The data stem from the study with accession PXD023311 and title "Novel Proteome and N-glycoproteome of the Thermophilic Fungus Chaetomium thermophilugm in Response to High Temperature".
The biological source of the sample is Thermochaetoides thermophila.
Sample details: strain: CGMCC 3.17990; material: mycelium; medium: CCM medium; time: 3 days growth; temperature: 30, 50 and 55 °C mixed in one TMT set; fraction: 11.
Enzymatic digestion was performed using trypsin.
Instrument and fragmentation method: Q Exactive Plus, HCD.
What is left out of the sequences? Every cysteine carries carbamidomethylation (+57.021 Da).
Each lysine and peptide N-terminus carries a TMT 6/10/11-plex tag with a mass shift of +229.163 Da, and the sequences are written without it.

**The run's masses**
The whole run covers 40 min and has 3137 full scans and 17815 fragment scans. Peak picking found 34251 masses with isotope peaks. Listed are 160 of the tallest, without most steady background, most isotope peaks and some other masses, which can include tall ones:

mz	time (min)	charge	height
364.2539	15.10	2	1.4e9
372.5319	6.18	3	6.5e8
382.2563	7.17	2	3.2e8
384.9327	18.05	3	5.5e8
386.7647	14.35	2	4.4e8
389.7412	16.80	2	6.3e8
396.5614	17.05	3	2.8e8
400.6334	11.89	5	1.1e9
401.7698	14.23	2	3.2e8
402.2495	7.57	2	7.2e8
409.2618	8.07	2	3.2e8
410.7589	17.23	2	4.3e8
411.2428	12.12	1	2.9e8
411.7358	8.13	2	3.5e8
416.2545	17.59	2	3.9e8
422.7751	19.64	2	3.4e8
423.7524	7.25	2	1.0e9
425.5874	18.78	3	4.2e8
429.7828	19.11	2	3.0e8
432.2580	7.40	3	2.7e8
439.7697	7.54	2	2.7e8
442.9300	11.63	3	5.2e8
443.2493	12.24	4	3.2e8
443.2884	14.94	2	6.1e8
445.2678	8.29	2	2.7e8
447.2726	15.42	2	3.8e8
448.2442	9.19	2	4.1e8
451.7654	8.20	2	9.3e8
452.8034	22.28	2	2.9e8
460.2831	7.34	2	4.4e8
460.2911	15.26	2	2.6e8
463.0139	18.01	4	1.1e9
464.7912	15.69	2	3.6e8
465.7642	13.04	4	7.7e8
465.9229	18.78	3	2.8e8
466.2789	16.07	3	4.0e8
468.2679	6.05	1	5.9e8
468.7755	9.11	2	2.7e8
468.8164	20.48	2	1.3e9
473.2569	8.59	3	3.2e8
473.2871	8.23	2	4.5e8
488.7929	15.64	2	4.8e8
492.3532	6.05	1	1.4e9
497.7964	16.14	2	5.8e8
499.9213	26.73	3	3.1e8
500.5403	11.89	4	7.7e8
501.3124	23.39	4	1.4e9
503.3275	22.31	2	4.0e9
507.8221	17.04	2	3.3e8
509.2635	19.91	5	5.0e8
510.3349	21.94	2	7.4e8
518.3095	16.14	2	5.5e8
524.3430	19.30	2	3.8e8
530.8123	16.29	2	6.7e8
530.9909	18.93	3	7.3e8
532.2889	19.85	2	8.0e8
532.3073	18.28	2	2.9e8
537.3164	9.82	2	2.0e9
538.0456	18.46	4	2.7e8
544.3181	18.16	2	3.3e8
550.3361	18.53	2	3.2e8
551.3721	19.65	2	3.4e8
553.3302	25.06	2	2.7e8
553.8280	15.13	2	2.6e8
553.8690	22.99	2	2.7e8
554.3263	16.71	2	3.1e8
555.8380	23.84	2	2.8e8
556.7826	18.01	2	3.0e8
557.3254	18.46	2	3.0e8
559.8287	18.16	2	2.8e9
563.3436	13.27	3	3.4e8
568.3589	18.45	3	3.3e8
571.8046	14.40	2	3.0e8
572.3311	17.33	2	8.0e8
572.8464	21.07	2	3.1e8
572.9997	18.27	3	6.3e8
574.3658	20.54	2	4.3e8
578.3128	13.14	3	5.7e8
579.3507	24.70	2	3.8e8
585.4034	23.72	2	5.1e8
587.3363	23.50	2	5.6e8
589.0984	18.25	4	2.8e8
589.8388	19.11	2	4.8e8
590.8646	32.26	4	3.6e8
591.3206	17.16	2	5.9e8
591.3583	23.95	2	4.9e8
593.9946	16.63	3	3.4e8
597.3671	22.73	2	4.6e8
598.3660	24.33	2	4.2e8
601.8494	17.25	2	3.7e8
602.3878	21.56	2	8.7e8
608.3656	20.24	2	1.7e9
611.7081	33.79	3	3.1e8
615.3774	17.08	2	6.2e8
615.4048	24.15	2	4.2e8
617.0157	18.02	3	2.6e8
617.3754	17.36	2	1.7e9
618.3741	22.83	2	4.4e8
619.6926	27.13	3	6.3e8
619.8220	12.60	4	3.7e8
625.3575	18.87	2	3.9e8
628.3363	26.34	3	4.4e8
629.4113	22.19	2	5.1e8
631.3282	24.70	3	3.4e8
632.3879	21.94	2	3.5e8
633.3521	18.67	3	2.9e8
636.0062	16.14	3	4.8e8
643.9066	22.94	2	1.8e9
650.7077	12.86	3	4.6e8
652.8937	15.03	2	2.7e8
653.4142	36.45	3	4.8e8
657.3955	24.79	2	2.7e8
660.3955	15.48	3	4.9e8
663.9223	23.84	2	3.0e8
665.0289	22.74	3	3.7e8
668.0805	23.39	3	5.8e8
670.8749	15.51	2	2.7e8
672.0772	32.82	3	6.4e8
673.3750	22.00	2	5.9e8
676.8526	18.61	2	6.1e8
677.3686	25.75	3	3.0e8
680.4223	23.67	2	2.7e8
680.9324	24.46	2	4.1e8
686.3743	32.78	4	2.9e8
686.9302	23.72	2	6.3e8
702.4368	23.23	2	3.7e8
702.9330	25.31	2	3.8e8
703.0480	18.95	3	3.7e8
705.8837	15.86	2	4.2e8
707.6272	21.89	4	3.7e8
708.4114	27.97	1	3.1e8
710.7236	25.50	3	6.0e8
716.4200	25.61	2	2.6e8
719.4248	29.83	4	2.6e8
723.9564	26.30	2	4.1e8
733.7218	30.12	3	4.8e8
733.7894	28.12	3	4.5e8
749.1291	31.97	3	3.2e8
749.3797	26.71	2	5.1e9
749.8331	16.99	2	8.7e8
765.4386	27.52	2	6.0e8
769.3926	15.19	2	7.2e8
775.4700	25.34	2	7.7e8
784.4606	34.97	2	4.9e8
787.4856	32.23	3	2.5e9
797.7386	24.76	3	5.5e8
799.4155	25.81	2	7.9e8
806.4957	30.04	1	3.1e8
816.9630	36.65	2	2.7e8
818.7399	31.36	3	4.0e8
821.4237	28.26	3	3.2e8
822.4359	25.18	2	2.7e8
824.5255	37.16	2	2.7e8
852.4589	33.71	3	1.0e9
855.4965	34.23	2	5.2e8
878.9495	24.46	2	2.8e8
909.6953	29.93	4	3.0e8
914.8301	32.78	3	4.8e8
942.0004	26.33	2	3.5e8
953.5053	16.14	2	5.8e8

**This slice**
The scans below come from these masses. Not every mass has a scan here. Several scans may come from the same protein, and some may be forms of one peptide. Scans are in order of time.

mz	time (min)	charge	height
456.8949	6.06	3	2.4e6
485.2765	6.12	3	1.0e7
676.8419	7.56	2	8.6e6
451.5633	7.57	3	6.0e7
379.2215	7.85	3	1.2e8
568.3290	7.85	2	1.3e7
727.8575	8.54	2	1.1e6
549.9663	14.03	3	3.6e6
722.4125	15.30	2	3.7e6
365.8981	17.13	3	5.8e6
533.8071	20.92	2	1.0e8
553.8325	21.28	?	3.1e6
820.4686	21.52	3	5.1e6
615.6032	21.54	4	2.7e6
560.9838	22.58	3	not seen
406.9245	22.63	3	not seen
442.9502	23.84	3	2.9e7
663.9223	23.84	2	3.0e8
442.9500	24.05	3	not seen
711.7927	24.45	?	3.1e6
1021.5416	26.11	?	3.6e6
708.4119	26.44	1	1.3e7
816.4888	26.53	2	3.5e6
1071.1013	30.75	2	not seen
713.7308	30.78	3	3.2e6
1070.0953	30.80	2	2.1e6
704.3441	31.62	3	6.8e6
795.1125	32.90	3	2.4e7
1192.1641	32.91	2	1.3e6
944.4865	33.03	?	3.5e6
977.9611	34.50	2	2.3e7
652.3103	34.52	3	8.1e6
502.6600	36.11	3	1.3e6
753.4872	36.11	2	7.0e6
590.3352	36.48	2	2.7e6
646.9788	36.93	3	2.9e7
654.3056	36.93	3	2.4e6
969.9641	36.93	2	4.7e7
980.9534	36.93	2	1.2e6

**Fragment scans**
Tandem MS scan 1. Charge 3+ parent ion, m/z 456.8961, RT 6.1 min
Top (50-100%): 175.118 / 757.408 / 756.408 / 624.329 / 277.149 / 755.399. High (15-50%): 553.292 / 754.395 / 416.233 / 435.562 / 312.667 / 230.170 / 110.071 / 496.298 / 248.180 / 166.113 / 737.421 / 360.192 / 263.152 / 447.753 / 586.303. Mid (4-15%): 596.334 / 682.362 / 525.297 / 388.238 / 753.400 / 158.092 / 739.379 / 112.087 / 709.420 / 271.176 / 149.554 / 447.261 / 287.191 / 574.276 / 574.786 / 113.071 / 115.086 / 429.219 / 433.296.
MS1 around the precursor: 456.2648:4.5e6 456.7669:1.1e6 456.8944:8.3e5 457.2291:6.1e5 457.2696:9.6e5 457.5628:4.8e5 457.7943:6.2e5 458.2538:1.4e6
Fragment matches: {"175.118": "y1", "166.113": "y2^2", "360.192": "y6^2", "158.092": "y1-NH3", "429.219": "y3-NH3", "586.303": "b4-CH4SO", "435.562": "prec-CH4SO^3", "112.087": "Imm-R-NH3", "230.170": "whole tag"}
Best match: AM[Oxidation]SDSSVDRR
Chance of being right: 0.90

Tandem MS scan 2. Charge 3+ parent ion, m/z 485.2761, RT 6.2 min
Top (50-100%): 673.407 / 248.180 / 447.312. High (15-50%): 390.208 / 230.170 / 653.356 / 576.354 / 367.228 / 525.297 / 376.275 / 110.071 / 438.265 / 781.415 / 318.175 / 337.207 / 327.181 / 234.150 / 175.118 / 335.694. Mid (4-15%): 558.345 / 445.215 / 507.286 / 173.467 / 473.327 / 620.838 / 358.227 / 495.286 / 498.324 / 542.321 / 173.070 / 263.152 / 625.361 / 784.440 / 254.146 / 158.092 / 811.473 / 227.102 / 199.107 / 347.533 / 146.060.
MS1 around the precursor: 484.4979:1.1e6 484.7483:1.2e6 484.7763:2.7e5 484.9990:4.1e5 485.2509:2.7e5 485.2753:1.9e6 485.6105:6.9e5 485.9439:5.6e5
Fragment matches: {"376.275": "y1", "447.312": "y2", "576.354": "y3", "673.407": "y4", "337.207": "y4^2", "367.228": "b1", "438.265": "b2", "525.297": "b3", "263.152": "b3^2", "653.356": "b4", "327.181": "b4^2", "781.415": "b5", "558.345": "y3-H2O", "784.440": "y5-NH3", "507.286": "b3-H2O", "254.146": "b3-H2O^2", "318.175": "b4-H2O^2", "625.361": "a4", "199.107": "internal PE-CO", "227.102": "internal PE", "110.071": "Imm-H", "230.170": "whole tag"}
Best match: HASQQPEAK
Chance of being right: 0.99

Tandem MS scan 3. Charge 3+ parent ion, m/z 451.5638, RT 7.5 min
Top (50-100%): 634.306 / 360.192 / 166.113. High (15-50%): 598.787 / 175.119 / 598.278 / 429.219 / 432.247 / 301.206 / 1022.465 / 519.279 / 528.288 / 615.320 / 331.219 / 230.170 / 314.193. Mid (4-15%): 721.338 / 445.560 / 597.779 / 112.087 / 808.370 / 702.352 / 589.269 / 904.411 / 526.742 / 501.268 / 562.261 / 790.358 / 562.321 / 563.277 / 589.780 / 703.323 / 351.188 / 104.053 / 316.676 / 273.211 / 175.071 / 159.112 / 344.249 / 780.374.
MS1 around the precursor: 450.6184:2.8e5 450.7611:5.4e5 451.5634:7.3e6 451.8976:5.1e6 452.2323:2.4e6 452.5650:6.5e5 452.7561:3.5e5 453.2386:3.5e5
Compared with scan 1, this peptide measures about 16.00 Da lighter. Shared peaks include scan 1's y1, y2^2 and y6^2.
Fragment matches: {"175.119": "y1", "331.219": "y2", "166.113": "y2^2", "316.676": "y5^2", "360.192": "y6^2", "526.742": "y9^2", "301.206": "b1", "432.247": "b2", "519.279": "b3", "634.306": "b4", "721.338": "b5", "808.370": "b6", "1022.465": "b8", "589.780": "b9^2", "314.193": "y2-NH3", "429.219": "y3-NH3", "528.288": "y4-NH3", "615.320": "y5-NH3", "702.352": "y6-NH3", "351.188": "y6-H2O^2", "904.411": "y8-NH3", "501.268": "b3-H2O", "703.323": "b5-H2O", "790.358": "b6-H2O", "273.211": "a1", "780.374": "a6", "445.560": "prec-H2O^3", "175.071": "internal SS", "104.053": "Imm-M", "112.087": "Imm-R-NH3", "230.170": "whole tag"}
Best match: AMSDSSVDRR
Chance of being right: 0.99

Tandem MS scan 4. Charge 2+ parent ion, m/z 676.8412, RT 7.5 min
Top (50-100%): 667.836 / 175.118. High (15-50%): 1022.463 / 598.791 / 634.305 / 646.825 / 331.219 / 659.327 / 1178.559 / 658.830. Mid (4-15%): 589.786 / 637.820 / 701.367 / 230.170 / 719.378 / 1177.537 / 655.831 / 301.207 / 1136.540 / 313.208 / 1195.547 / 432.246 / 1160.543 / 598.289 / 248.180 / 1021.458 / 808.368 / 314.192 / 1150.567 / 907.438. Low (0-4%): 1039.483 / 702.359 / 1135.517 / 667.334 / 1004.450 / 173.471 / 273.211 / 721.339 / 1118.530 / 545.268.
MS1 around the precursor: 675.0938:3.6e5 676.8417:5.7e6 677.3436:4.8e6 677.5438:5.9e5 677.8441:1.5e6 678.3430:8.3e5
Same neutral mass as scan 3, in a different charge state and at about the same time. Recurring here: scan 3's b2, b4, b5, b6, b8, b9^2, y1 and y2.
Fragment matches: {"175.118": "y1", "331.219": "y2", "719.378": "y6", "301.207": "b1", "432.246": "b2", "634.305": "b4", "721.339": "b5", "808.368": "b6", "907.438": "b7", "1022.463": "b8", "1178.559": "b9", "589.786": "b9^2", "313.208": "y2-H2O", "314.192": "y2-NH3", "701.367": "y6-H2O", "1004.450": "b8-H2O", "1160.543": "b9-H2O", "273.211": "a1", "1150.567": "a9", "667.836": "prec-H2O^2", "230.170": "whole tag"}
Best match: AMSDSSVDRR
Chance of being right: 0.99

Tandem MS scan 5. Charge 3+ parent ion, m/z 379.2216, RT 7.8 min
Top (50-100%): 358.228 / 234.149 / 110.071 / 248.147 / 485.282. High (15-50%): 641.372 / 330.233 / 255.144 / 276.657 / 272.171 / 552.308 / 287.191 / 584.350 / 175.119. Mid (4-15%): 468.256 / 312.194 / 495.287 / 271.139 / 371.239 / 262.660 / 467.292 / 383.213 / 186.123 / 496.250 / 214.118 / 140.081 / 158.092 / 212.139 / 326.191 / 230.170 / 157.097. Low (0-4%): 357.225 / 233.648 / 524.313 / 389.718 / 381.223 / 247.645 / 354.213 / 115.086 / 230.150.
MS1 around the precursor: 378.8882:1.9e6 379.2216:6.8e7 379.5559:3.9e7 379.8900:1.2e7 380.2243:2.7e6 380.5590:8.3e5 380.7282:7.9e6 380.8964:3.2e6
Fragment matches: {"175.119": "y1", "272.171": "y2", "371.239": "y3", "186.123": "y3^2", "485.282": "y4", "584.350": "y5", "641.372": "y6", "389.718": "y7^2", "287.191": "b1", "358.228": "b2", "495.287": "b3", "248.147": "b3^2", "552.308": "b4", "276.657": "b4^2", "326.191": "b5^2", "383.213": "b6^2", "158.092": "y1-NH3", "255.144": "y2-NH3", "354.213": "y3-NH3", "468.256": "y4-NH3", "330.233": "a2", "467.292": "a3", "524.313": "a4", "157.097": "internal GV", "214.118": "internal VN", "271.139": "internal GVN", "110.071": "Imm-H", "230.170": "whole tag"}
Best match: GAHGVNVPR
Chance of being right: 0.99

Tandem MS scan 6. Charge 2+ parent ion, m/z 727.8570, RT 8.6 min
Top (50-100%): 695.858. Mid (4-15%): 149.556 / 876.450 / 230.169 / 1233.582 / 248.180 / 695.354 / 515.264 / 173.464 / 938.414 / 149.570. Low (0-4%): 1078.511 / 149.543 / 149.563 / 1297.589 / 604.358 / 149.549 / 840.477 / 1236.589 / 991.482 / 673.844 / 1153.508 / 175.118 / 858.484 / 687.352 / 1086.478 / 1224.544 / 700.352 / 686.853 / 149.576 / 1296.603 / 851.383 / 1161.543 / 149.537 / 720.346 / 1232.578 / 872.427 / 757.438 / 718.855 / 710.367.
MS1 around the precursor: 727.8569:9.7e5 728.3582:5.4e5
Fragment matches: {"175.118": "y1", "876.450": "y9", "991.482": "y10", "1078.511": "y11", "515.264": "b3-CH4SO", "872.427": "b7-CH4SO", "695.858": "prec-CH4SO^2", "718.855": "prec-H2O^2", "230.169": "whole tag"}
Best match: M[Oxidation]SDANTAISGSR
Chance of being right: 0.90

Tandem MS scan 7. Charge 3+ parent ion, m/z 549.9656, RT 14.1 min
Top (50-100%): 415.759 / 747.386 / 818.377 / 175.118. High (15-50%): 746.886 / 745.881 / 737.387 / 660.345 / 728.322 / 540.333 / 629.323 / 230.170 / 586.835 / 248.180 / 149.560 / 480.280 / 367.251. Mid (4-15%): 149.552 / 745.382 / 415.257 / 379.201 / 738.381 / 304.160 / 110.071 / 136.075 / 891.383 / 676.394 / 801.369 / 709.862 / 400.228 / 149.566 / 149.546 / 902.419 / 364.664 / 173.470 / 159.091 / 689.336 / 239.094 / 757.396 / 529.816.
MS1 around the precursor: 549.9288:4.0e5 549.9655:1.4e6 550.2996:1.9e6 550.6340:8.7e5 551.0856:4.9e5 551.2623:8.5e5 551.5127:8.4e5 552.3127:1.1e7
Fragment matches: {"175.118": "y1", "689.336": "y5", "818.377": "y6", "415.759": "b4^2", "480.280": "b5^2", "529.816": "b6^2", "586.835": "b7^2", "737.387": "b9^2", "159.091": "Imm-W", "230.170": "whole tag"}
Best match: AKGN[Deamidated]EVNWDR
Chance of being right: 0.95

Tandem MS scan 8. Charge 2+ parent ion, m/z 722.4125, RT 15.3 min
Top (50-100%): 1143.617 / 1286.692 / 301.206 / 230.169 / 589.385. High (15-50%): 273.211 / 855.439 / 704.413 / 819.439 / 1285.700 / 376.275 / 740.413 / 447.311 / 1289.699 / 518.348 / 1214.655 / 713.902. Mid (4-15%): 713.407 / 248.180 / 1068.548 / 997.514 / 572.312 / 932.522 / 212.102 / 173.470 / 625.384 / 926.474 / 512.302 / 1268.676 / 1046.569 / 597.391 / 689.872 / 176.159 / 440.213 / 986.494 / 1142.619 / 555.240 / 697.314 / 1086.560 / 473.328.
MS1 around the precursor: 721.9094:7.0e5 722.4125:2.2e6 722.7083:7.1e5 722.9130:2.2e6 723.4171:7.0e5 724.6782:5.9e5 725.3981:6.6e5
Fragment matches: {"376.275": "y1", "447.311": "y2", "518.348": "y3", "589.385": "y4", "704.413": "y5", "819.439": "y6", "932.522": "y7", "1046.569": "y8", "1143.617": "y9", "572.312": "y9^2", "301.206": "b1", "512.302": "b3", "625.384": "b4", "740.413": "b5", "855.439": "b6", "926.474": "b7", "997.514": "b8", "1068.548": "b9", "273.211": "a1", "597.391": "a4", "713.407": "prec-H2O^2", "713.902": "prec-NH3^2", "212.102": "internal PN", "440.213": "internal PNIN[Deamidated]", "555.240": "internal PNIN[Deamidated]D", "230.169": "whole tag"}
Best match: APNIN[Deamidated]DAAAK
Chance of being right: 0.99

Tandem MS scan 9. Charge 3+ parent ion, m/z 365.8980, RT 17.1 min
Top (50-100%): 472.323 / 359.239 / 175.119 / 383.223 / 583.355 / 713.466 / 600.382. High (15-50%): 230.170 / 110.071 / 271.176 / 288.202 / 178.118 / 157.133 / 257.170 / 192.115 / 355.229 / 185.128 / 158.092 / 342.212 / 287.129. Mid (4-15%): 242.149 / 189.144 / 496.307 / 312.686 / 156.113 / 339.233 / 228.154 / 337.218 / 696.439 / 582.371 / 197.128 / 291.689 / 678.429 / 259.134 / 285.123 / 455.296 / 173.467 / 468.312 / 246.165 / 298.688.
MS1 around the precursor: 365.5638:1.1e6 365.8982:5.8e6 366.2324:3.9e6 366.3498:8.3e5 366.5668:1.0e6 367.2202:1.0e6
Fragment matches: {"175.119": "y1", "288.202": "y2", "359.239": "y3", "158.092": "y1-NH3", "271.176": "y2-NH3", "342.212": "y3-NH3", "110.071": "Imm-H", "230.170": "whole tag"}
Best match: GSLLHAIR
Chance of being right: 0.70

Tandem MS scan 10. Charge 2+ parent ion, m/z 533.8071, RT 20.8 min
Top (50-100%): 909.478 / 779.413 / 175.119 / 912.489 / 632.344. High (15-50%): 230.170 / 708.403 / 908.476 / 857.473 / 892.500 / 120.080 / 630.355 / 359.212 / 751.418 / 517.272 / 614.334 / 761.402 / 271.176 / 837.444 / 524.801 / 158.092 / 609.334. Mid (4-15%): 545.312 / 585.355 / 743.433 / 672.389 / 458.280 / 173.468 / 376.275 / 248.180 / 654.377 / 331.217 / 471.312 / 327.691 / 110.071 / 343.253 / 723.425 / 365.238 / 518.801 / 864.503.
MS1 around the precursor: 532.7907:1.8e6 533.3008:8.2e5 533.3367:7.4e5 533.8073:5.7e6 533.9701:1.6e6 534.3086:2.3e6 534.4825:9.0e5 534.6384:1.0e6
Fragment matches: {"175.119": "y1", "609.334": "y5", "708.403": "y6", "359.212": "b1", "458.280": "b2", "545.312": "b3", "632.344": "b4", "779.413": "b5", "892.500": "b6", "158.092": "y1-NH3", "271.176": "y2-NH3", "614.334": "b4-H2O", "761.402": "b5-H2O", "331.217": "a1", "751.418": "a5", "864.503": "a6", "524.801": "prec-H2O^2", "120.080": "Imm-F", "230.170": "whole tag"}
Best match: EVSSFLR
Chance of being right: 0.99

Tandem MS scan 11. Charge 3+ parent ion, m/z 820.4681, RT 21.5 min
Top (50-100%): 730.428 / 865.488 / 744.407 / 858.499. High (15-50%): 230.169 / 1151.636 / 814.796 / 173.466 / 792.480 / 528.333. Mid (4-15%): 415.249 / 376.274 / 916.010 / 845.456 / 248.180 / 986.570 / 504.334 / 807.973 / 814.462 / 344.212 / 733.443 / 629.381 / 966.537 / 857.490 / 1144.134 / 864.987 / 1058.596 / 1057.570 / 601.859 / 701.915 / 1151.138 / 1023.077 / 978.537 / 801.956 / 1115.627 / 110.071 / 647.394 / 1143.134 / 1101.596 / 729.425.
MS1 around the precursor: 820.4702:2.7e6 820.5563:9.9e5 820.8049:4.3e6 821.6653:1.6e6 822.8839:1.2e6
Fragment matches: {"376.274": "y1", "504.334": "y2", "730.428": "y4", "845.456": "y5", "601.859": "y6^2", "701.915": "y8^2", "801.956": "y10^2", "858.499": "y11^2", "916.010": "y12^2", "966.537": "y13^2", "1023.077": "y14^2", "1058.596": "y15^2", "344.212": "b1", "415.249": "b2", "528.333": "b3", "629.381": "b4", "744.407": "b5", "857.490": "b6", "1057.570": "b8", "807.973": "b11^2", "865.488": "b12^2", "978.537": "b14^2", "814.462": "prec-H2O^3", "814.796": "prec-NH3^3", "230.169": "whole tag"}
Best match: NALTN[Deamidated]LAETVKDPEQK
Chance of being right: 0.99

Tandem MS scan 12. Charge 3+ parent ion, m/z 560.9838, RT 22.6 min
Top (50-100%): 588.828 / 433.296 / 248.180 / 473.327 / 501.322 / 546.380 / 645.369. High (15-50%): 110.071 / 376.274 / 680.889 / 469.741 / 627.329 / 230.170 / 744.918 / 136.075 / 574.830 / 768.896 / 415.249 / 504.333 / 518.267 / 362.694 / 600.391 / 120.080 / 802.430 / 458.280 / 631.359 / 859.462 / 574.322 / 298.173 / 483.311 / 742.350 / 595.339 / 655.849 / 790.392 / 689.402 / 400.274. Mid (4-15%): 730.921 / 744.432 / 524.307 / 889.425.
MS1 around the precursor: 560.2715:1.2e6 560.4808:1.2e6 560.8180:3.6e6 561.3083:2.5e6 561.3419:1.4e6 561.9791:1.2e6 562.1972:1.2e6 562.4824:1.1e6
Fragment matches: {"376.274": "y1", "504.333": "y2", "574.322": "b3", "802.430": "b5", "600.391": "y3-NH3", "230.170": "whole tag"}
Best match: IACLDM[Oxidation]NLQK as its M+1 isotope
Chance of being right: 0.25

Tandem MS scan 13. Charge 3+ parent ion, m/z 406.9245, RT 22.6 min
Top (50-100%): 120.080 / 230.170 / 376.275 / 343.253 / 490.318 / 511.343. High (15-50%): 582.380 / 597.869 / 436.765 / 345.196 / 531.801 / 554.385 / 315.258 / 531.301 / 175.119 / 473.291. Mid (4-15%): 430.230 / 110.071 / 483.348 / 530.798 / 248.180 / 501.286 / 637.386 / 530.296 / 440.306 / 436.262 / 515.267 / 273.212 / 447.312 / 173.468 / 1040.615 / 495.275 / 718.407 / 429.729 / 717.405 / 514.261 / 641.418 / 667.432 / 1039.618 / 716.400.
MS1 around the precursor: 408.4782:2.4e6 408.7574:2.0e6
Fragment matches: {"376.275": "y1", "490.318": "y2", "637.386": "y3", "343.253": "b1", "440.306": "b2", "511.343": "b3", "582.380": "b4", "473.291": "y2-NH3", "315.258": "a1", "483.348": "a3", "554.385": "a4", "120.080": "Imm-F", "230.170": "whole tag"}
Best match: LPAAFNK
Chance of being right: 0.99

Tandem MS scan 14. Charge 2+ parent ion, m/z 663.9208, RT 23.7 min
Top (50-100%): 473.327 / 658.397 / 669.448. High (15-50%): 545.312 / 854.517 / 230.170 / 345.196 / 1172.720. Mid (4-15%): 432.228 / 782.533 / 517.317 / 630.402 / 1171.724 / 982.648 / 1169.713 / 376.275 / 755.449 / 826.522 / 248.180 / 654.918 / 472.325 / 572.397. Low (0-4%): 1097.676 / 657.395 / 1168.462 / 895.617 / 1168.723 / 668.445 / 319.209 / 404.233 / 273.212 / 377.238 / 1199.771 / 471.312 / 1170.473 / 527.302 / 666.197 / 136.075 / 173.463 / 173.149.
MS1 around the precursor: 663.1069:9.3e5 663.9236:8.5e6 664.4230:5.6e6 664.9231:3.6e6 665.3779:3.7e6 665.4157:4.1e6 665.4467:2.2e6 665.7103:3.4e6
Fragment matches: {"376.275": "y1", "473.327": "y2", "572.397": "y3", "669.448": "y4", "782.533": "y5", "895.617": "y6", "982.648": "y7", "345.196": "b1", "432.228": "b2", "545.312": "b3", "658.397": "b4", "755.449": "b5", "854.517": "b6", "527.302": "b3-H2O", "404.233": "a2", "517.317": "a3", "630.402": "a4", "826.522": "a6", "654.918": "prec-H2O^2", "230.170": "whole tag"}
Best match: DSLLPVPK
Chance of being right: 0.99

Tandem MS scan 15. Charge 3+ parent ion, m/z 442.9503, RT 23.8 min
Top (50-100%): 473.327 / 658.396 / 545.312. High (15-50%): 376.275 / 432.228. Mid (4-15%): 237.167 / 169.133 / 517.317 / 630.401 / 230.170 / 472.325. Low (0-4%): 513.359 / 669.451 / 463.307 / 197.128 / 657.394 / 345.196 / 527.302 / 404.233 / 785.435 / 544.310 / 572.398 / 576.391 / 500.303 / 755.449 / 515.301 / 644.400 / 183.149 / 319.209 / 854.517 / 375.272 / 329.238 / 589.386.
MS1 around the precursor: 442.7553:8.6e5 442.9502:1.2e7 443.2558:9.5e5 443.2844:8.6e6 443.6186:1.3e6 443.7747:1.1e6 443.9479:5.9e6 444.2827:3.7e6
The same neutral mass as scan 14, at another charge and at about the same time. Recurring here: scan 14's b3, b4, b5, b6, y1, y2, y3 and y4.
Fragment matches: {"376.275": "y1", "473.327": "y2", "237.167": "y2^2", "572.398": "y3", "669.451": "y4", "345.196": "b1", "432.228": "b2", "545.312": "b3", "658.396": "b4", "755.449": "b5", "854.517": "b6", "527.302": "b3-H2O", "404.233": "a2", "517.317": "a3", "630.401": "a4", "169.133": "internal PV-CO", "197.128": "internal PV", "230.170": "whole tag"}
Best match: DSLLPVPK
Chance of being right: 0.99

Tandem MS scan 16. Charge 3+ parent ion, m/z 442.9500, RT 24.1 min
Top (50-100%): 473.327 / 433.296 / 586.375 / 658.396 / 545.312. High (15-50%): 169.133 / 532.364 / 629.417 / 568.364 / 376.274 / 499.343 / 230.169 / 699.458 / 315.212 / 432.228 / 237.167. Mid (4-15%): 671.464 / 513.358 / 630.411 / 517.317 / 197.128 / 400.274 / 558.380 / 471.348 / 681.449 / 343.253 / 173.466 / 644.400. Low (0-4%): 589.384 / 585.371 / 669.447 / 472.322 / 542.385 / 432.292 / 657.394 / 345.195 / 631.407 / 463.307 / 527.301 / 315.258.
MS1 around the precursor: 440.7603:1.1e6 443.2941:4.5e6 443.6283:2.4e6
Same precursor as scan 15 and at about the same time. The peaks in common include that scan's b1, b2, b3, b4, y1, y2, y2^2 and y4.
Fragment matches: {"376.274": "y1", "473.327": "y2", "237.167": "y2^2", "669.447": "y4", "345.195": "b1", "432.228": "b2", "545.312": "b3", "658.396": "b4", "527.301": "b3-H2O", "517.317": "a3", "230.169": "whole tag"}
Best match: DSLLPVPK
Chance of being right: 0.99

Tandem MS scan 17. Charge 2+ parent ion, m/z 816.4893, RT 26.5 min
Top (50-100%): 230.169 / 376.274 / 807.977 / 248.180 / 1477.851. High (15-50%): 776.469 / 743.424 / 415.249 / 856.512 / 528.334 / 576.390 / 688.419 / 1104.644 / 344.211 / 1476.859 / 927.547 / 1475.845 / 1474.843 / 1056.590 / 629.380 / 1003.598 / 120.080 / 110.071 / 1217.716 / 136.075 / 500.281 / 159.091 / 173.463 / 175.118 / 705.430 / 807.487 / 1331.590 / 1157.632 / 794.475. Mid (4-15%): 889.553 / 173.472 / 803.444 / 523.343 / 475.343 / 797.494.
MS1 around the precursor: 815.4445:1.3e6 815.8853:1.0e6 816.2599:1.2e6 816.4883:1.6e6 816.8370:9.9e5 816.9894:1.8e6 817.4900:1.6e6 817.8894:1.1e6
Against scan 11, the neutral mass is about 827.42 Da lighter. Recurring here: that scan's b1, b2, b3, b4 and y1.
Fragment matches: {"376.274": "y1", "475.343": "y2", "576.390": "y3", "705.430": "y4", "776.469": "y5", "889.553": "y6", "1003.598": "y7", "1104.644": "y8", "1217.716": "y9", "344.211": "b1", "415.249": "b2", "528.334": "b3", "629.380": "b4", "743.424": "b5", "856.512": "b6", "927.547": "b7", "1056.590": "b8", "1157.632": "b9", "807.487": "prec-H2O^2", "807.977": "prec-NH3^2", "230.169": "whole tag"}
Best match: NALTNLAETVK
Chance of being right: 0.99

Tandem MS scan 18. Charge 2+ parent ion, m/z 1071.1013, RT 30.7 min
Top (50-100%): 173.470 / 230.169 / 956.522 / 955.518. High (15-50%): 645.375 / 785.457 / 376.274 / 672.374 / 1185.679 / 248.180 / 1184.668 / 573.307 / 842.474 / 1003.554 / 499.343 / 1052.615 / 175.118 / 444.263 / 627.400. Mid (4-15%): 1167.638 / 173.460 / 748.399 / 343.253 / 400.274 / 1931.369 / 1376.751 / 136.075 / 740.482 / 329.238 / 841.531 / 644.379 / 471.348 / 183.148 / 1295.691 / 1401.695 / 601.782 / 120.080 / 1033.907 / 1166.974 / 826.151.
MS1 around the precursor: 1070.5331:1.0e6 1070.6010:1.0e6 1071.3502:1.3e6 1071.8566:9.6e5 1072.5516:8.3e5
Fragment matches: {"175.118": "y1", "955.518": "y8", "343.253": "b1", "400.274": "b2", "499.343": "b3", "627.400": "b4", "740.482": "b5", "841.531": "b6", "1184.668": "b9", "1052.615": "b8-NH3", "1167.638": "b9-NH3", "471.348": "a3", "230.169": "whole tag", "956.522": "y8 iso1", "1185.679": "b9 iso1"}
Best match: LGVQITIDDPEQLEAIR as its M+2 isotope
Chance of being right: 0.99

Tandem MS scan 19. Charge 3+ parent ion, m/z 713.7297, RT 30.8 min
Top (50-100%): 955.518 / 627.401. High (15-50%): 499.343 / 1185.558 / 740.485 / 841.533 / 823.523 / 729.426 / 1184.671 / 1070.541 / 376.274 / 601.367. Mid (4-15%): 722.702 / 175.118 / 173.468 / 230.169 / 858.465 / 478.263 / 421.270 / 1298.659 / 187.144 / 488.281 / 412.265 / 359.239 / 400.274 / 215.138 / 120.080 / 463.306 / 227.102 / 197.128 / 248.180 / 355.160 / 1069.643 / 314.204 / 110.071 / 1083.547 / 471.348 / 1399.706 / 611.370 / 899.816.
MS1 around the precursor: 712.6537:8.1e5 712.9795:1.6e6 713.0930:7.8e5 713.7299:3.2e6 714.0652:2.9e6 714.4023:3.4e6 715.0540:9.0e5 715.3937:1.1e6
Fragment matches: {"175.118": "y1", "359.239": "y3", "488.281": "y4", "601.367": "y5", "729.426": "y6", "858.465": "y7", "955.518": "y8", "478.263": "y8^2", "1070.541": "y9", "1298.659": "y11", "1399.706": "y12", "400.274": "b2", "499.343": "b3", "627.401": "b4", "740.485": "b5", "841.533": "b6", "1069.643": "b8", "1184.671": "b9", "823.523": "b6-H2O", "471.348": "a3", "187.144": "internal IT-CO", "197.128": "internal IT-H2O", "215.138": "internal IT", "227.102": "internal PE", "355.160": "internal PEQ", "230.169": "whole tag"}
Best match: LGVQITIDDPEQLEAIR
Chance of being right: 0.99

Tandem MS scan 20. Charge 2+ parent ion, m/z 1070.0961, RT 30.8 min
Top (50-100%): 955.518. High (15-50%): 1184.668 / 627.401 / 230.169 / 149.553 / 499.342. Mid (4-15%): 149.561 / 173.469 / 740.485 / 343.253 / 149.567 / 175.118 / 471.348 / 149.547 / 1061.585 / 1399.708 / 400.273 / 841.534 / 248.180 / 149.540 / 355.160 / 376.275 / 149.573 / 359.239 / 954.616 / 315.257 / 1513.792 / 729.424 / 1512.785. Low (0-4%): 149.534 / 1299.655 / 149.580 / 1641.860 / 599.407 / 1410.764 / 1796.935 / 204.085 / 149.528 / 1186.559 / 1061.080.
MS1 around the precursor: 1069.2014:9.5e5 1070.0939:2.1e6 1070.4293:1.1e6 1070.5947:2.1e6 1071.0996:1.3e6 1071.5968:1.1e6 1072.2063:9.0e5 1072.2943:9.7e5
The same neutral mass as scan 19, in a different charge state and at about the same time. The peaks in common include scan 19's b5, b6, b9, y1, y3, y6, y8 and y12.
Fragment matches: {"175.118": "y1", "359.239": "y3", "729.424": "y6", "955.518": "y8", "1399.708": "y12", "1512.785": "y13", "1796.935": "y16", "343.253": "b1", "400.273": "b2", "499.342": "b3", "627.401": "b4", "740.485": "b5", "841.534": "b6", "954.616": "b7", "1184.668": "b9", "1410.764": "b11", "315.257": "a1", "471.348": "a3", "599.407": "a4", "1061.080": "prec-H2O^2", "1061.585": "prec-NH3^2", "355.160": "internal PEQ", "230.169": "whole tag", "1513.792": "y13 iso1"}
Best match: LGVQITIDDPEQLEAIR
Chance of being right: 0.99

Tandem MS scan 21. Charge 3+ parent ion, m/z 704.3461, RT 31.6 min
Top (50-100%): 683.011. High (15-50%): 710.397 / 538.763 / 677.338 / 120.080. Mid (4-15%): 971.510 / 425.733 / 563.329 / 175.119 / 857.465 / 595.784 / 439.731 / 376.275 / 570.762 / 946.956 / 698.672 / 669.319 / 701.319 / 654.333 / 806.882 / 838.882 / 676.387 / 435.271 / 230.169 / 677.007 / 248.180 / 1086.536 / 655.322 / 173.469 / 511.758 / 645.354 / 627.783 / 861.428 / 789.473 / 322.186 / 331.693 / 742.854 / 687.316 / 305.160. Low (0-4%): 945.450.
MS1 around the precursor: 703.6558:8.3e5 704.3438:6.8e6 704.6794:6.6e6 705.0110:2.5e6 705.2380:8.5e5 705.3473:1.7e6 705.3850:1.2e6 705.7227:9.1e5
Fragment matches: {"175.119": "y1", "322.186": "y2", "435.271": "y3", "563.329": "y4", "710.397": "y5", "857.465": "y6", "971.510": "y7", "1086.536": "y8", "331.693": "b3^2", "439.731": "b5^2", "570.762": "b7^2", "627.783": "b8^2", "701.319": "b9^2", "838.882": "b11^2", "305.160": "y2-NH3", "645.354": "b3-NH3", "861.428": "b5-NH3", "683.011": "prec-CH4SO^3", "698.672": "prec-NH3^3", "120.080": "Imm-F", "230.169": "whole tag"}
Best match: RFESEM[Oxidation]DNFFQLFR
Chance of being right: 0.99

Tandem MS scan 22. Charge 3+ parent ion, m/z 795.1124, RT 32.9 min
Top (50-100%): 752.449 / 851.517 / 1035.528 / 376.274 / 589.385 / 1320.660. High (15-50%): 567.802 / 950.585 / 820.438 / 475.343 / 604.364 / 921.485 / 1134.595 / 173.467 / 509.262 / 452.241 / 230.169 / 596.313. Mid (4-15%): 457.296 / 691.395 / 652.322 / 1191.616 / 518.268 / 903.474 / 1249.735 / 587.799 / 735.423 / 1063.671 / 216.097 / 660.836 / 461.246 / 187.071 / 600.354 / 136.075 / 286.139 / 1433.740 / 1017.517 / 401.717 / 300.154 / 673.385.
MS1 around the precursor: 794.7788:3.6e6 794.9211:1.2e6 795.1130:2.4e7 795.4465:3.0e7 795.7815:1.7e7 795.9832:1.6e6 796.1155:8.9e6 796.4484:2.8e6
Fragment matches: {"376.274": "y1", "475.343": "y2", "589.385": "y3", "752.449": "y4", "851.517": "y5", "950.585": "y6", "1063.671": "y7", "1249.735": "y9", "457.296": "b2", "604.364": "b3", "691.395": "b4", "820.438": "b5", "921.485": "b6", "1035.528": "b7", "1134.595": "b8", "1191.616": "b9", "1320.660": "b10", "1433.740": "b11", "735.423": "y4-NH3", "673.385": "b4-H2O", "903.474": "b6-H2O", "1017.517": "b7-H2O", "187.071": "internal GE", "216.097": "internal TN", "286.139": "internal VGE", "300.154": "internal GEI", "136.075": "Imm-Y", "230.169": "whole tag"}
Best match: NIFSETNVGEIVVYNVK
Chance of being right: 0.99

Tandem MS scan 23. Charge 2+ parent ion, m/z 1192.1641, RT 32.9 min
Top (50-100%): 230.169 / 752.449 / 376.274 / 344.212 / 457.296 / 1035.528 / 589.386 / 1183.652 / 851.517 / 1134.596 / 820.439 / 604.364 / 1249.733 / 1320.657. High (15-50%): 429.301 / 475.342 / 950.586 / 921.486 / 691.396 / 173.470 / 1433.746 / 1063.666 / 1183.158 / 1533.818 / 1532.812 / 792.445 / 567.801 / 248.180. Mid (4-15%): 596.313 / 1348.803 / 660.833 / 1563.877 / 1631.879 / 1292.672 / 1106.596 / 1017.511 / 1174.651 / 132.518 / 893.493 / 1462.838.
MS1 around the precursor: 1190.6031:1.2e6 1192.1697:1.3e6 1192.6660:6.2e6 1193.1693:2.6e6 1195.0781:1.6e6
The same neutral mass as scan 22, in a different charge state and at about the same time. The peaks in common include scan 22's y1, y2, y3, y4, y5, y6, y7 and y9.
Fragment matches: {"376.274": "y1", "475.342": "y2", "589.386": "y3", "752.449": "y4", "851.517": "y5", "950.586": "y6", "1063.666": "y7", "1249.733": "y9", "1348.803": "y10", "1462.838": "y11", "1563.877": "y12", "344.212": "b1", "457.296": "b2", "604.364": "b3", "691.396": "b4", "820.439": "b5", "921.486": "b6", "1035.528": "b7", "1134.596": "b8", "1320.657": "b10", "1433.746": "b11", "1532.812": "b12", "1631.879": "b13", "1017.511": "b7-H2O", "429.301": "a2", "792.445": "a5", "893.493": "a6", "1106.596": "a8", "1292.672": "a10", "1183.158": "prec-H2O^2", "1183.652": "prec-NH3^2", "230.169": "whole tag", "1533.818": "b12 iso1"}
Best match: NIFSETNVGEIVVYNVK
Chance of being right: 0.99

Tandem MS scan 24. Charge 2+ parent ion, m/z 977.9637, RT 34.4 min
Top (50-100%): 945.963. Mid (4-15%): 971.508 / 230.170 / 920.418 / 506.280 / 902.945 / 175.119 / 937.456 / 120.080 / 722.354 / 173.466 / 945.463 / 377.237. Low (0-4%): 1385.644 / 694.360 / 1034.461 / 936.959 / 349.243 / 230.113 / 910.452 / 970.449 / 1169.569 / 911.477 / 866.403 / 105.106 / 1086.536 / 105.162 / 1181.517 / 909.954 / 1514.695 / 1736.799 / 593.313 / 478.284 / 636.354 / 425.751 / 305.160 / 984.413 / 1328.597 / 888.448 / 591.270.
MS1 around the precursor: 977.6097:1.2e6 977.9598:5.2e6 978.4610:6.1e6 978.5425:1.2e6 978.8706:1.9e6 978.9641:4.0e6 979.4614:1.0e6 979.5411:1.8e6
Relative to scan 21, the neutral mass is about 156.10 Da lighter. Shared peaks include that scan's y1, y7 and y8.
Fragment matches: {"175.119": "y1", "971.508": "y7", "1086.536": "y8", "377.237": "b1", "506.280": "b2", "593.313": "b3", "722.354": "b4", "984.413": "b6", "305.160": "y2-NH3", "1169.569": "y9-CH4SO", "1385.644": "y11-CH4SO", "1514.695": "y12-CH4SO", "920.418": "b6-CH4SO", "1034.461": "b7-CH4SO", "1328.597": "b9-CH4SO", "349.243": "a1", "478.284": "a2", "694.360": "a4", "945.963": "prec-CH4SO^2", "120.080": "Imm-F", "230.170": "whole tag"}
Best match: FESEM[Oxidation]DNFFQLFR
Chance of being right: 0.99

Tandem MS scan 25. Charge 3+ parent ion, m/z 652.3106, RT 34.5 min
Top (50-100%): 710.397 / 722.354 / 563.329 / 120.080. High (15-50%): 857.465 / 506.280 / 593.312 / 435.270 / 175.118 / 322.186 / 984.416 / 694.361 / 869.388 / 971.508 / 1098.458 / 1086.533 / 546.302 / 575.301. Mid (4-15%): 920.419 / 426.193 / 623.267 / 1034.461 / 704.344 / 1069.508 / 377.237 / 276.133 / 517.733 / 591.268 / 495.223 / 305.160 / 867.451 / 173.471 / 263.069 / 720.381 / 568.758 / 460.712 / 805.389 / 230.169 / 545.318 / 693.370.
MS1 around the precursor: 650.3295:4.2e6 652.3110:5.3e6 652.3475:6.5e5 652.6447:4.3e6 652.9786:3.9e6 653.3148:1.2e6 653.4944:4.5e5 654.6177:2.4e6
The same neutral mass as scan 24, in a different charge state and at about the same time. Recurring here: that scan's b1, b2, b3, b4, b6, y1, y7 and y8.
Fragment matches: {"175.118": "y1", "322.186": "y2", "435.270": "y3", "563.329": "y4", "710.397": "y5", "857.465": "y6", "971.508": "y7", "1086.533": "y8", "377.237": "b1", "506.280": "b2", "593.312": "b3", "722.354": "b4", "869.388": "b5", "984.416": "b6", "1098.458": "b7", "305.160": "y2-NH3", "545.318": "y4-H2O", "546.302": "y4-NH3", "693.370": "y5-NH3", "1069.508": "y8-NH3", "575.301": "b3-H2O", "704.344": "b4-H2O", "805.389": "b5-CH4SO", "920.419": "b6-CH4SO", "1034.461": "b7-CH4SO", "694.361": "a4", "263.069": "internal M[Oxidation]D", "276.133": "internal FQ", "120.080": "Imm-F", "230.169": "whole tag"}
Best match: FESEM[Oxidation]DNFFQLFR
Chance of being right: 0.99

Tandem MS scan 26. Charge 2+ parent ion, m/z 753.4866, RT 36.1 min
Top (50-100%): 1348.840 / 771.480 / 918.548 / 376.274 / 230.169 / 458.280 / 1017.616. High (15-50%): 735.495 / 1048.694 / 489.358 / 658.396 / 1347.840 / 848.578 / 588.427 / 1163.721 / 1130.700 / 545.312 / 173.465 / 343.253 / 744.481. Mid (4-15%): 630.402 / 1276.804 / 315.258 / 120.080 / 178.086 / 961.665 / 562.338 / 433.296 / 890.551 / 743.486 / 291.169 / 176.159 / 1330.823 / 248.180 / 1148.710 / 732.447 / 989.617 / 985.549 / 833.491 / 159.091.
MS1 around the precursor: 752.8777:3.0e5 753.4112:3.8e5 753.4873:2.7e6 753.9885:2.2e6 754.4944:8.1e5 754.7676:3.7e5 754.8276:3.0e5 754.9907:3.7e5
Fragment matches: {"376.274": "y1", "489.358": "y2", "588.427": "y3", "735.495": "y4", "848.578": "y5", "961.665": "y6", "1048.694": "y7", "1163.721": "y8", "343.253": "b1", "458.280": "b2", "545.312": "b3", "658.396": "b4", "771.480": "b5", "918.548": "b6", "1017.616": "b7", "1130.700": "b8", "315.258": "a1", "630.402": "a4", "743.486": "a5", "890.551": "a6", "989.617": "a7", "744.481": "prec-H2O^2", "120.080": "Imm-F", "230.169": "whole tag"}
Best match: LDSLLFVLK
Chance of being right: 0.99

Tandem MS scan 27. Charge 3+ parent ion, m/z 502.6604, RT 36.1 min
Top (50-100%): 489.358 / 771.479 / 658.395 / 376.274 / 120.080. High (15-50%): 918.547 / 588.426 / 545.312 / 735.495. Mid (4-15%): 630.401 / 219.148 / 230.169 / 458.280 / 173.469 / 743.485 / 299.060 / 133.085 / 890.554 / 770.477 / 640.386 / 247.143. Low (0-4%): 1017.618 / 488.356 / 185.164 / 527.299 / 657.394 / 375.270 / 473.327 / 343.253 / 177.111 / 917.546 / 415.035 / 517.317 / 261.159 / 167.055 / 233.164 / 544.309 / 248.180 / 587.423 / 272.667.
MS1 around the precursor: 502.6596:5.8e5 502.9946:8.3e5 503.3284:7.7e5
Same neutral mass as scan 26, at another charge and at about the same time. Shared peaks include that scan's b4, b5, b6, b7, y1, y2, y3 and y4.
Fragment matches: {"376.274": "y1", "489.358": "y2", "588.426": "y3", "735.495": "y4", "343.253": "b1", "458.280": "b2", "545.312": "b3", "658.395": "b4", "771.479": "b5", "918.547": "b6", "1017.618": "b7", "527.299": "b3-H2O", "640.386": "b4-H2O", "517.317": "a3", "630.401": "a4", "743.485": "a5", "890.554": "a6", "219.148": "internal FV-CO", "233.164": "internal LF-CO", "247.143": "internal FV", "261.159": "internal LF", "120.080": "Imm-F", "230.169": "whole tag"}
Best match: LDSLLFVLK
Chance of being right: 0.99

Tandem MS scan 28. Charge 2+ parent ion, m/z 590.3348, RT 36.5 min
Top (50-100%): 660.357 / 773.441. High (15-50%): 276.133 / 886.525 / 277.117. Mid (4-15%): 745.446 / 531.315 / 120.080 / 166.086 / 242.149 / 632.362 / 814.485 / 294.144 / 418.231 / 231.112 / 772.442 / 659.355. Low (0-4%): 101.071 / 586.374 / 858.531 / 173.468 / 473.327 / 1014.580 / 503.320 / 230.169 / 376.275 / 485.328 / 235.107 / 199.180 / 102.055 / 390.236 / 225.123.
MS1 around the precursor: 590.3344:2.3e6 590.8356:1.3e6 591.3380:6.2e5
Fragment matches: {"166.086": "y1", "294.144": "y2", "418.231": "b2", "531.315": "b3", "660.357": "b4", "773.441": "b5", "886.525": "b6", "1014.580": "b7", "276.133": "y2-H2O", "277.117": "y2-NH3", "390.236": "a2", "503.320": "a3", "632.362": "a4", "745.446": "a5", "858.531": "a6", "242.149": "internal IQ", "101.071": "Imm-Q", "102.055": "Imm-E", "120.080": "Imm-F", "230.169": "whole tag"}
Best match: GMLEIIQF
Chance of being right: 0.99

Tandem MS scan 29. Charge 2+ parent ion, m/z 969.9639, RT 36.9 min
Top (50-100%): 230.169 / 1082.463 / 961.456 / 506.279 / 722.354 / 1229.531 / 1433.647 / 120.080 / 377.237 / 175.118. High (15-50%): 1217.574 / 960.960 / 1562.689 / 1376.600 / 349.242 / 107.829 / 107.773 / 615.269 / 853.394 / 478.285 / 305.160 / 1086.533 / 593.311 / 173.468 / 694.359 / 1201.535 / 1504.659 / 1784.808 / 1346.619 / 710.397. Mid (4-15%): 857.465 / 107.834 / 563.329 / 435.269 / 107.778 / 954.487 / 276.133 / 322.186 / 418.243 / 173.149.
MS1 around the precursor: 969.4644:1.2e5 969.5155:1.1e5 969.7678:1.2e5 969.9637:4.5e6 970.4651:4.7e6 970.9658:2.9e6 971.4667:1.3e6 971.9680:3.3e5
Compared with scan 25, the neutral mass is about 16.00 Da lighter. The peaks in common include that scan's b4, y1, y2, y3, y4, y5, y6 and y8. Shifted by that mass: scan 25's b5 to 853.394, b7 to 1082.463.
Fragment matches: {"175.118": "y1", "322.186": "y2", "435.269": "y3", "563.329": "y4", "710.397": "y5", "857.465": "y6", "1086.533": "y8", "1217.574": "y9", "1346.619": "y10", "1433.647": "y11", "1562.689": "y12", "377.237": "b1", "506.279": "b2", "593.311": "b3", "722.354": "b4", "853.394": "b5", "1082.463": "b7", "1229.531": "b8", "1376.600": "b9", "1504.659": "b10", "305.160": "y2-NH3", "418.243": "y3-NH3", "954.487": "y7-NH3", "349.242": "a1", "478.285": "a2", "694.359": "a4", "1201.535": "a8", "960.960": "prec-H2O^2", "961.456": "prec-NH3^2", "276.133": "internal FQ", "120.080": "Imm-F", "230.169": "whole tag"}
Best match: FESEMDNFFQLFR
Chance of being right: 0.99

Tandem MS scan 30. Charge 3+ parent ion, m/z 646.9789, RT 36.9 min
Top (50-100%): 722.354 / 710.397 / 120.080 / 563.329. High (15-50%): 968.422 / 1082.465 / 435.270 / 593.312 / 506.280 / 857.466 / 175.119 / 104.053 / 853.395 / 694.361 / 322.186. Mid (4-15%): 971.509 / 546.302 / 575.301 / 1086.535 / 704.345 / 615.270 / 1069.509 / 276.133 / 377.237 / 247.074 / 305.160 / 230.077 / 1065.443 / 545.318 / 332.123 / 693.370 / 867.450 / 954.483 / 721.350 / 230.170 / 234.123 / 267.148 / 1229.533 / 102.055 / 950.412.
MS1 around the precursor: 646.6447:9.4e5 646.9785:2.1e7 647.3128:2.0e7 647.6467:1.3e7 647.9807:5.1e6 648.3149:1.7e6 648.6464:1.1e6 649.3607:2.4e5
Same neutral mass as scan 29, at another charge and at about the same time. Shared peaks include that scan's b8, y1, y2, y3, y4, y5, y6 and y8.
Fragment matches: {"175.119": "y1", "322.186": "y2", "435.270": "y3", "563.329": "y4", "710.397": "y5", "857.466": "y6", "971.509": "y7", "1086.535": "y8", "377.237": "b1", "506.280": "b2", "593.312": "b3", "722.354": "b4", "853.395": "b5", "968.422": "b6", "1082.465": "b7", "1229.533": "b8", "305.160": "y2-NH3", "545.318": "y4-H2O", "546.302": "y4-NH3", "693.370": "y5-NH3", "954.483": "y7-NH3", "1069.509": "y8-NH3", "575.301": "b3-H2O", "704.345": "b4-H2O", "950.412": "b6-H2O", "1065.443": "b7-NH3", "694.361": "a4", "230.077": "internal DN", "247.074": "internal MD", "276.133": "internal FQ", "102.055": "Imm-E", "104.053": "Imm-M", "120.080": "Imm-F", "230.170": "whole tag"}
Best match: FESEMDNFFQLFR
Chance of being right: 0.99

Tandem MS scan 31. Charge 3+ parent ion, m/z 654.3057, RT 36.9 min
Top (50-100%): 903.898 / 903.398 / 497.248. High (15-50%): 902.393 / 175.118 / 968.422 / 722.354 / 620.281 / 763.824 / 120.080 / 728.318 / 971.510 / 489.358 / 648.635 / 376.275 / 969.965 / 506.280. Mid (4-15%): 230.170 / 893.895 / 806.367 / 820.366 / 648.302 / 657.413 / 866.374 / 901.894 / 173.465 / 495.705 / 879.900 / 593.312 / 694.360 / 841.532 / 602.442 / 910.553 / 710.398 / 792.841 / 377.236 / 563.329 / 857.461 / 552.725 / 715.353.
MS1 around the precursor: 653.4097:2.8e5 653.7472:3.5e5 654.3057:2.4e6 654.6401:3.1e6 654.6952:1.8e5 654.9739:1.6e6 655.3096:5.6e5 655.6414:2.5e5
Compared with scan 30, the neutral mass is about 21.98 Da heavier. The peaks in common include that scan's b2, b3, b4, y1, y4, y5, y6 and y7.
Fragment matches: {"175.118": "y1", "563.329": "y4", "710.398": "y5", "857.461": "y6", "971.510": "y7", "620.281": "y9^2", "728.318": "y11^2", "792.841": "y12^2", "377.236": "b1", "506.280": "b2", "593.312": "b3", "722.354": "b4", "694.360": "a4", "648.302": "prec-H2O^3", "648.635": "prec-NH3^3", "120.080": "Imm-F", "230.170": "whole tag"}
Best match: FESEMDNFFQLFR, carrying a sodium ion in place of a proton (+21.982 Da) at an undetermined site
Chance of being right: 0.90

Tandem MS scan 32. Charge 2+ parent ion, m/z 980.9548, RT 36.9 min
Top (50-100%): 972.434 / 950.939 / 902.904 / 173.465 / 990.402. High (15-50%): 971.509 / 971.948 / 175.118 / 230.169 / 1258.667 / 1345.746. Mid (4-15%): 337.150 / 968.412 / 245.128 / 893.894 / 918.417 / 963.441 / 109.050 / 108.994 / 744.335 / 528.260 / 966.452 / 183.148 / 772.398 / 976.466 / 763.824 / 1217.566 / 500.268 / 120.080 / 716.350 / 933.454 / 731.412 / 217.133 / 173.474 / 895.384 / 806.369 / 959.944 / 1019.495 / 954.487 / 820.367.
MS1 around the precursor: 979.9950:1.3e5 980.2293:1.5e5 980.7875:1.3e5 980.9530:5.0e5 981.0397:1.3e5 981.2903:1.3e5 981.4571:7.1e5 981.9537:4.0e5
Fragment matches: {"175.118": "y1", "971.509": "y7", "1217.566": "y9", "528.260": "b2", "744.335": "b4", "990.402": "b6", "954.487": "y7-NH3", "500.268": "a2", "971.948": "prec-H2O^2", "972.434": "prec-NH3^2", "120.080": "Imm-F", "230.169": "whole tag"}
Best match: FESEMDNFFQLFR, carrying a sodium ion in place of a proton (+21.982 Da) at an undetermined site
Chance of being right: 0.40

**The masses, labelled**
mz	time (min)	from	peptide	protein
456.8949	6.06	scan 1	AM[Oxidation]SDSSVDRR	Putative pyridoxal phosphate binding protein (G0RZJ0)
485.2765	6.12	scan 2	HASQQPEAK	Putative pyridoxal phosphate binding protein (G0RZJ0)
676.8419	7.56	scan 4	AMSDSSVDRR	Putative pyridoxal phosphate binding protein (G0RZJ0)
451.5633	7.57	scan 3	AMSDSSVDRR	Putative pyridoxal phosphate binding protein (G0RZJ0)
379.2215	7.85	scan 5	GAHGVNVPR	UTP--glucose-1-phosphate uridylyltransferase (G0SBJ0)
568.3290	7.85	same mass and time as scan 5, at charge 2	GAHGVNVPR	UTP--glucose-1-phosphate uridylyltransferase (G0SBJ0)
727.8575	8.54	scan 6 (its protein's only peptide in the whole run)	M[Oxidation]SDANTAISGSR	F-box domain-containing protein (G0SHF2) (rests on one peptide)
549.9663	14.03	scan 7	AKGN[Deamidated]EVNWDR	UTP--glucose-1-phosphate uridylyltransferase (G0SBJ0)
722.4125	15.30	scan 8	APNIN[Deamidated]DAAAK	Putative pyridoxal phosphate binding protein (G0RZJ0)
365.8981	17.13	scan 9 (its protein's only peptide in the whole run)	GSLLHAIR (uncertain)	DNA mismatch repair protein (G0SGP4), if the peptide is right (rests on one peptide)
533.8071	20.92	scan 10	EVSSFLR	Glycerol-3-phosphate dehydrogenase [NAD(+)] (G0SC59)
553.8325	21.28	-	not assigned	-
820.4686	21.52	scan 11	NALTN[Deamidated]LAETVKDPEQK	UTP--glucose-1-phosphate uridylyltransferase (G0SBJ0)
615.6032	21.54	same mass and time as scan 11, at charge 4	NALTN[Deamidated]LAETVKDPEQK	UTP--glucose-1-phosphate uridylyltransferase (G0SBJ0)
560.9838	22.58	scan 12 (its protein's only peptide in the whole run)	IACLDM[Oxidation]NLQK as its M+1 isotope (only a guess)	T-complex protein 1 subunit alpha (G0S7A2), if the peptide is right (rests on one peptide)
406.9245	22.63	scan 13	LPAAFNK	Putative pyridoxal phosphate binding protein (G0RZJ0)
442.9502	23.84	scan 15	DSLLPVPK	UTP--glucose-1-phosphate uridylyltransferase (G0SBJ0)
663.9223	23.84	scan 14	DSLLPVPK	UTP--glucose-1-phosphate uridylyltransferase (G0SBJ0)
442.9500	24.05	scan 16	DSLLPVPK	UTP--glucose-1-phosphate uridylyltransferase (G0SBJ0)
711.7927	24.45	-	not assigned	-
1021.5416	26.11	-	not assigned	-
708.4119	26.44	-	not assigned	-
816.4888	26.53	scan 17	NALTNLAETVK	UTP--glucose-1-phosphate uridylyltransferase (G0SBJ0)
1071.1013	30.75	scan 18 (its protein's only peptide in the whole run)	LGVQITIDDPEQLEAIR as its M+2 isotope	T-complex protein 1 subunit alpha (G0S7A2) (rests on one peptide)
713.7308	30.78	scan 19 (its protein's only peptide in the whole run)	LGVQITIDDPEQLEAIR	T-complex protein 1 subunit alpha (G0S7A2) (rests on one peptide)
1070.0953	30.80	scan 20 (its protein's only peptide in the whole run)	LGVQITIDDPEQLEAIR	T-complex protein 1 subunit alpha (G0S7A2) (rests on one peptide)
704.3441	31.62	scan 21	RFESEM[Oxidation]DNFFQLFR	UTP--glucose-1-phosphate uridylyltransferase (G0SBJ0)
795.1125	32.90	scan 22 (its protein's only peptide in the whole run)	NIFSETNVGEIVVYNVK	Signal peptidase complex catalytic subunit SEC11 (G0S718) (rests on one peptide)
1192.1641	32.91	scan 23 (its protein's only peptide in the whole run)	NIFSETNVGEIVVYNVK	Signal peptidase complex catalytic subunit SEC11 (G0S718) (rests on one peptide)
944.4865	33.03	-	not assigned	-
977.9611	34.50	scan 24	FESEM[Oxidation]DNFFQLFR	UTP--glucose-1-phosphate uridylyltransferase (G0SBJ0)
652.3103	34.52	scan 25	FESEM[Oxidation]DNFFQLFR	UTP--glucose-1-phosphate uridylyltransferase (G0SBJ0)
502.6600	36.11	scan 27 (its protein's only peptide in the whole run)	LDSLLFVLK	Arylsulfatase (G0SAT2) (rests on one peptide)
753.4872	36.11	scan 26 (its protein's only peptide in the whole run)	LDSLLFVLK	Arylsulfatase (G0SAT2) (rests on one peptide)
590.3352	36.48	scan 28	GMLEIIQF	Glycerol-3-phosphate dehydrogenase [NAD(+)] (G0SC59)
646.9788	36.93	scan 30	FESEMDNFFQLFR	UTP--glucose-1-phosphate uridylyltransferase (G0SBJ0)
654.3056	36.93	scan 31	FESEMDNFFQLFR and a sodium ion in place of a proton (+21.982 Da), position not fixed by the fragments	UTP--glucose-1-phosphate uridylyltransferase (G0SBJ0)
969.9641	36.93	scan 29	FESEMDNFFQLFR	UTP--glucose-1-phosphate uridylyltransferase (G0SBJ0)
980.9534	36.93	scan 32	FESEMDNFFQLFR and a sodium ion in place of a proton (+21.982 Da), position not fixed by the fragments (only a guess)	UTP--glucose-1-phosphate uridylyltransferase (G0SBJ0), if the peptide is right

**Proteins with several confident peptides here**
- Scans 1, 2, 3, 4, 8 and 13: 4 peptides of Putative pyridoxal phosphate binding protein (CTHT_0003130, G0RZJ0, Chaetomium thermophilum). These scans cover residues 2-18, 318-326 and 381-390 of its 420 residues.
- Scans 5, 7, 11, 14, 15, 16, 17, 21, 24, 25, 29, 30 and 31: 7 peptides of UTP--glucose-1-phosphate uridylyltransferase (CTHT_0053750, G0SBJ0, Chaetomium thermophilum). These scans cover residues 131-146, 148-161, 168-177, 295-302 and 476-484 of its 602 residues. Scan 32 may belong here too.
- Scans 10 and 28: 2 peptides of Glycerol-3-phosphate dehydrogenase [NAD(+)] (CTHT_0056030, G0SC59, Chaetomium thermophilum). These scans cover residues 294-301 and 369-375 of its 408 residues.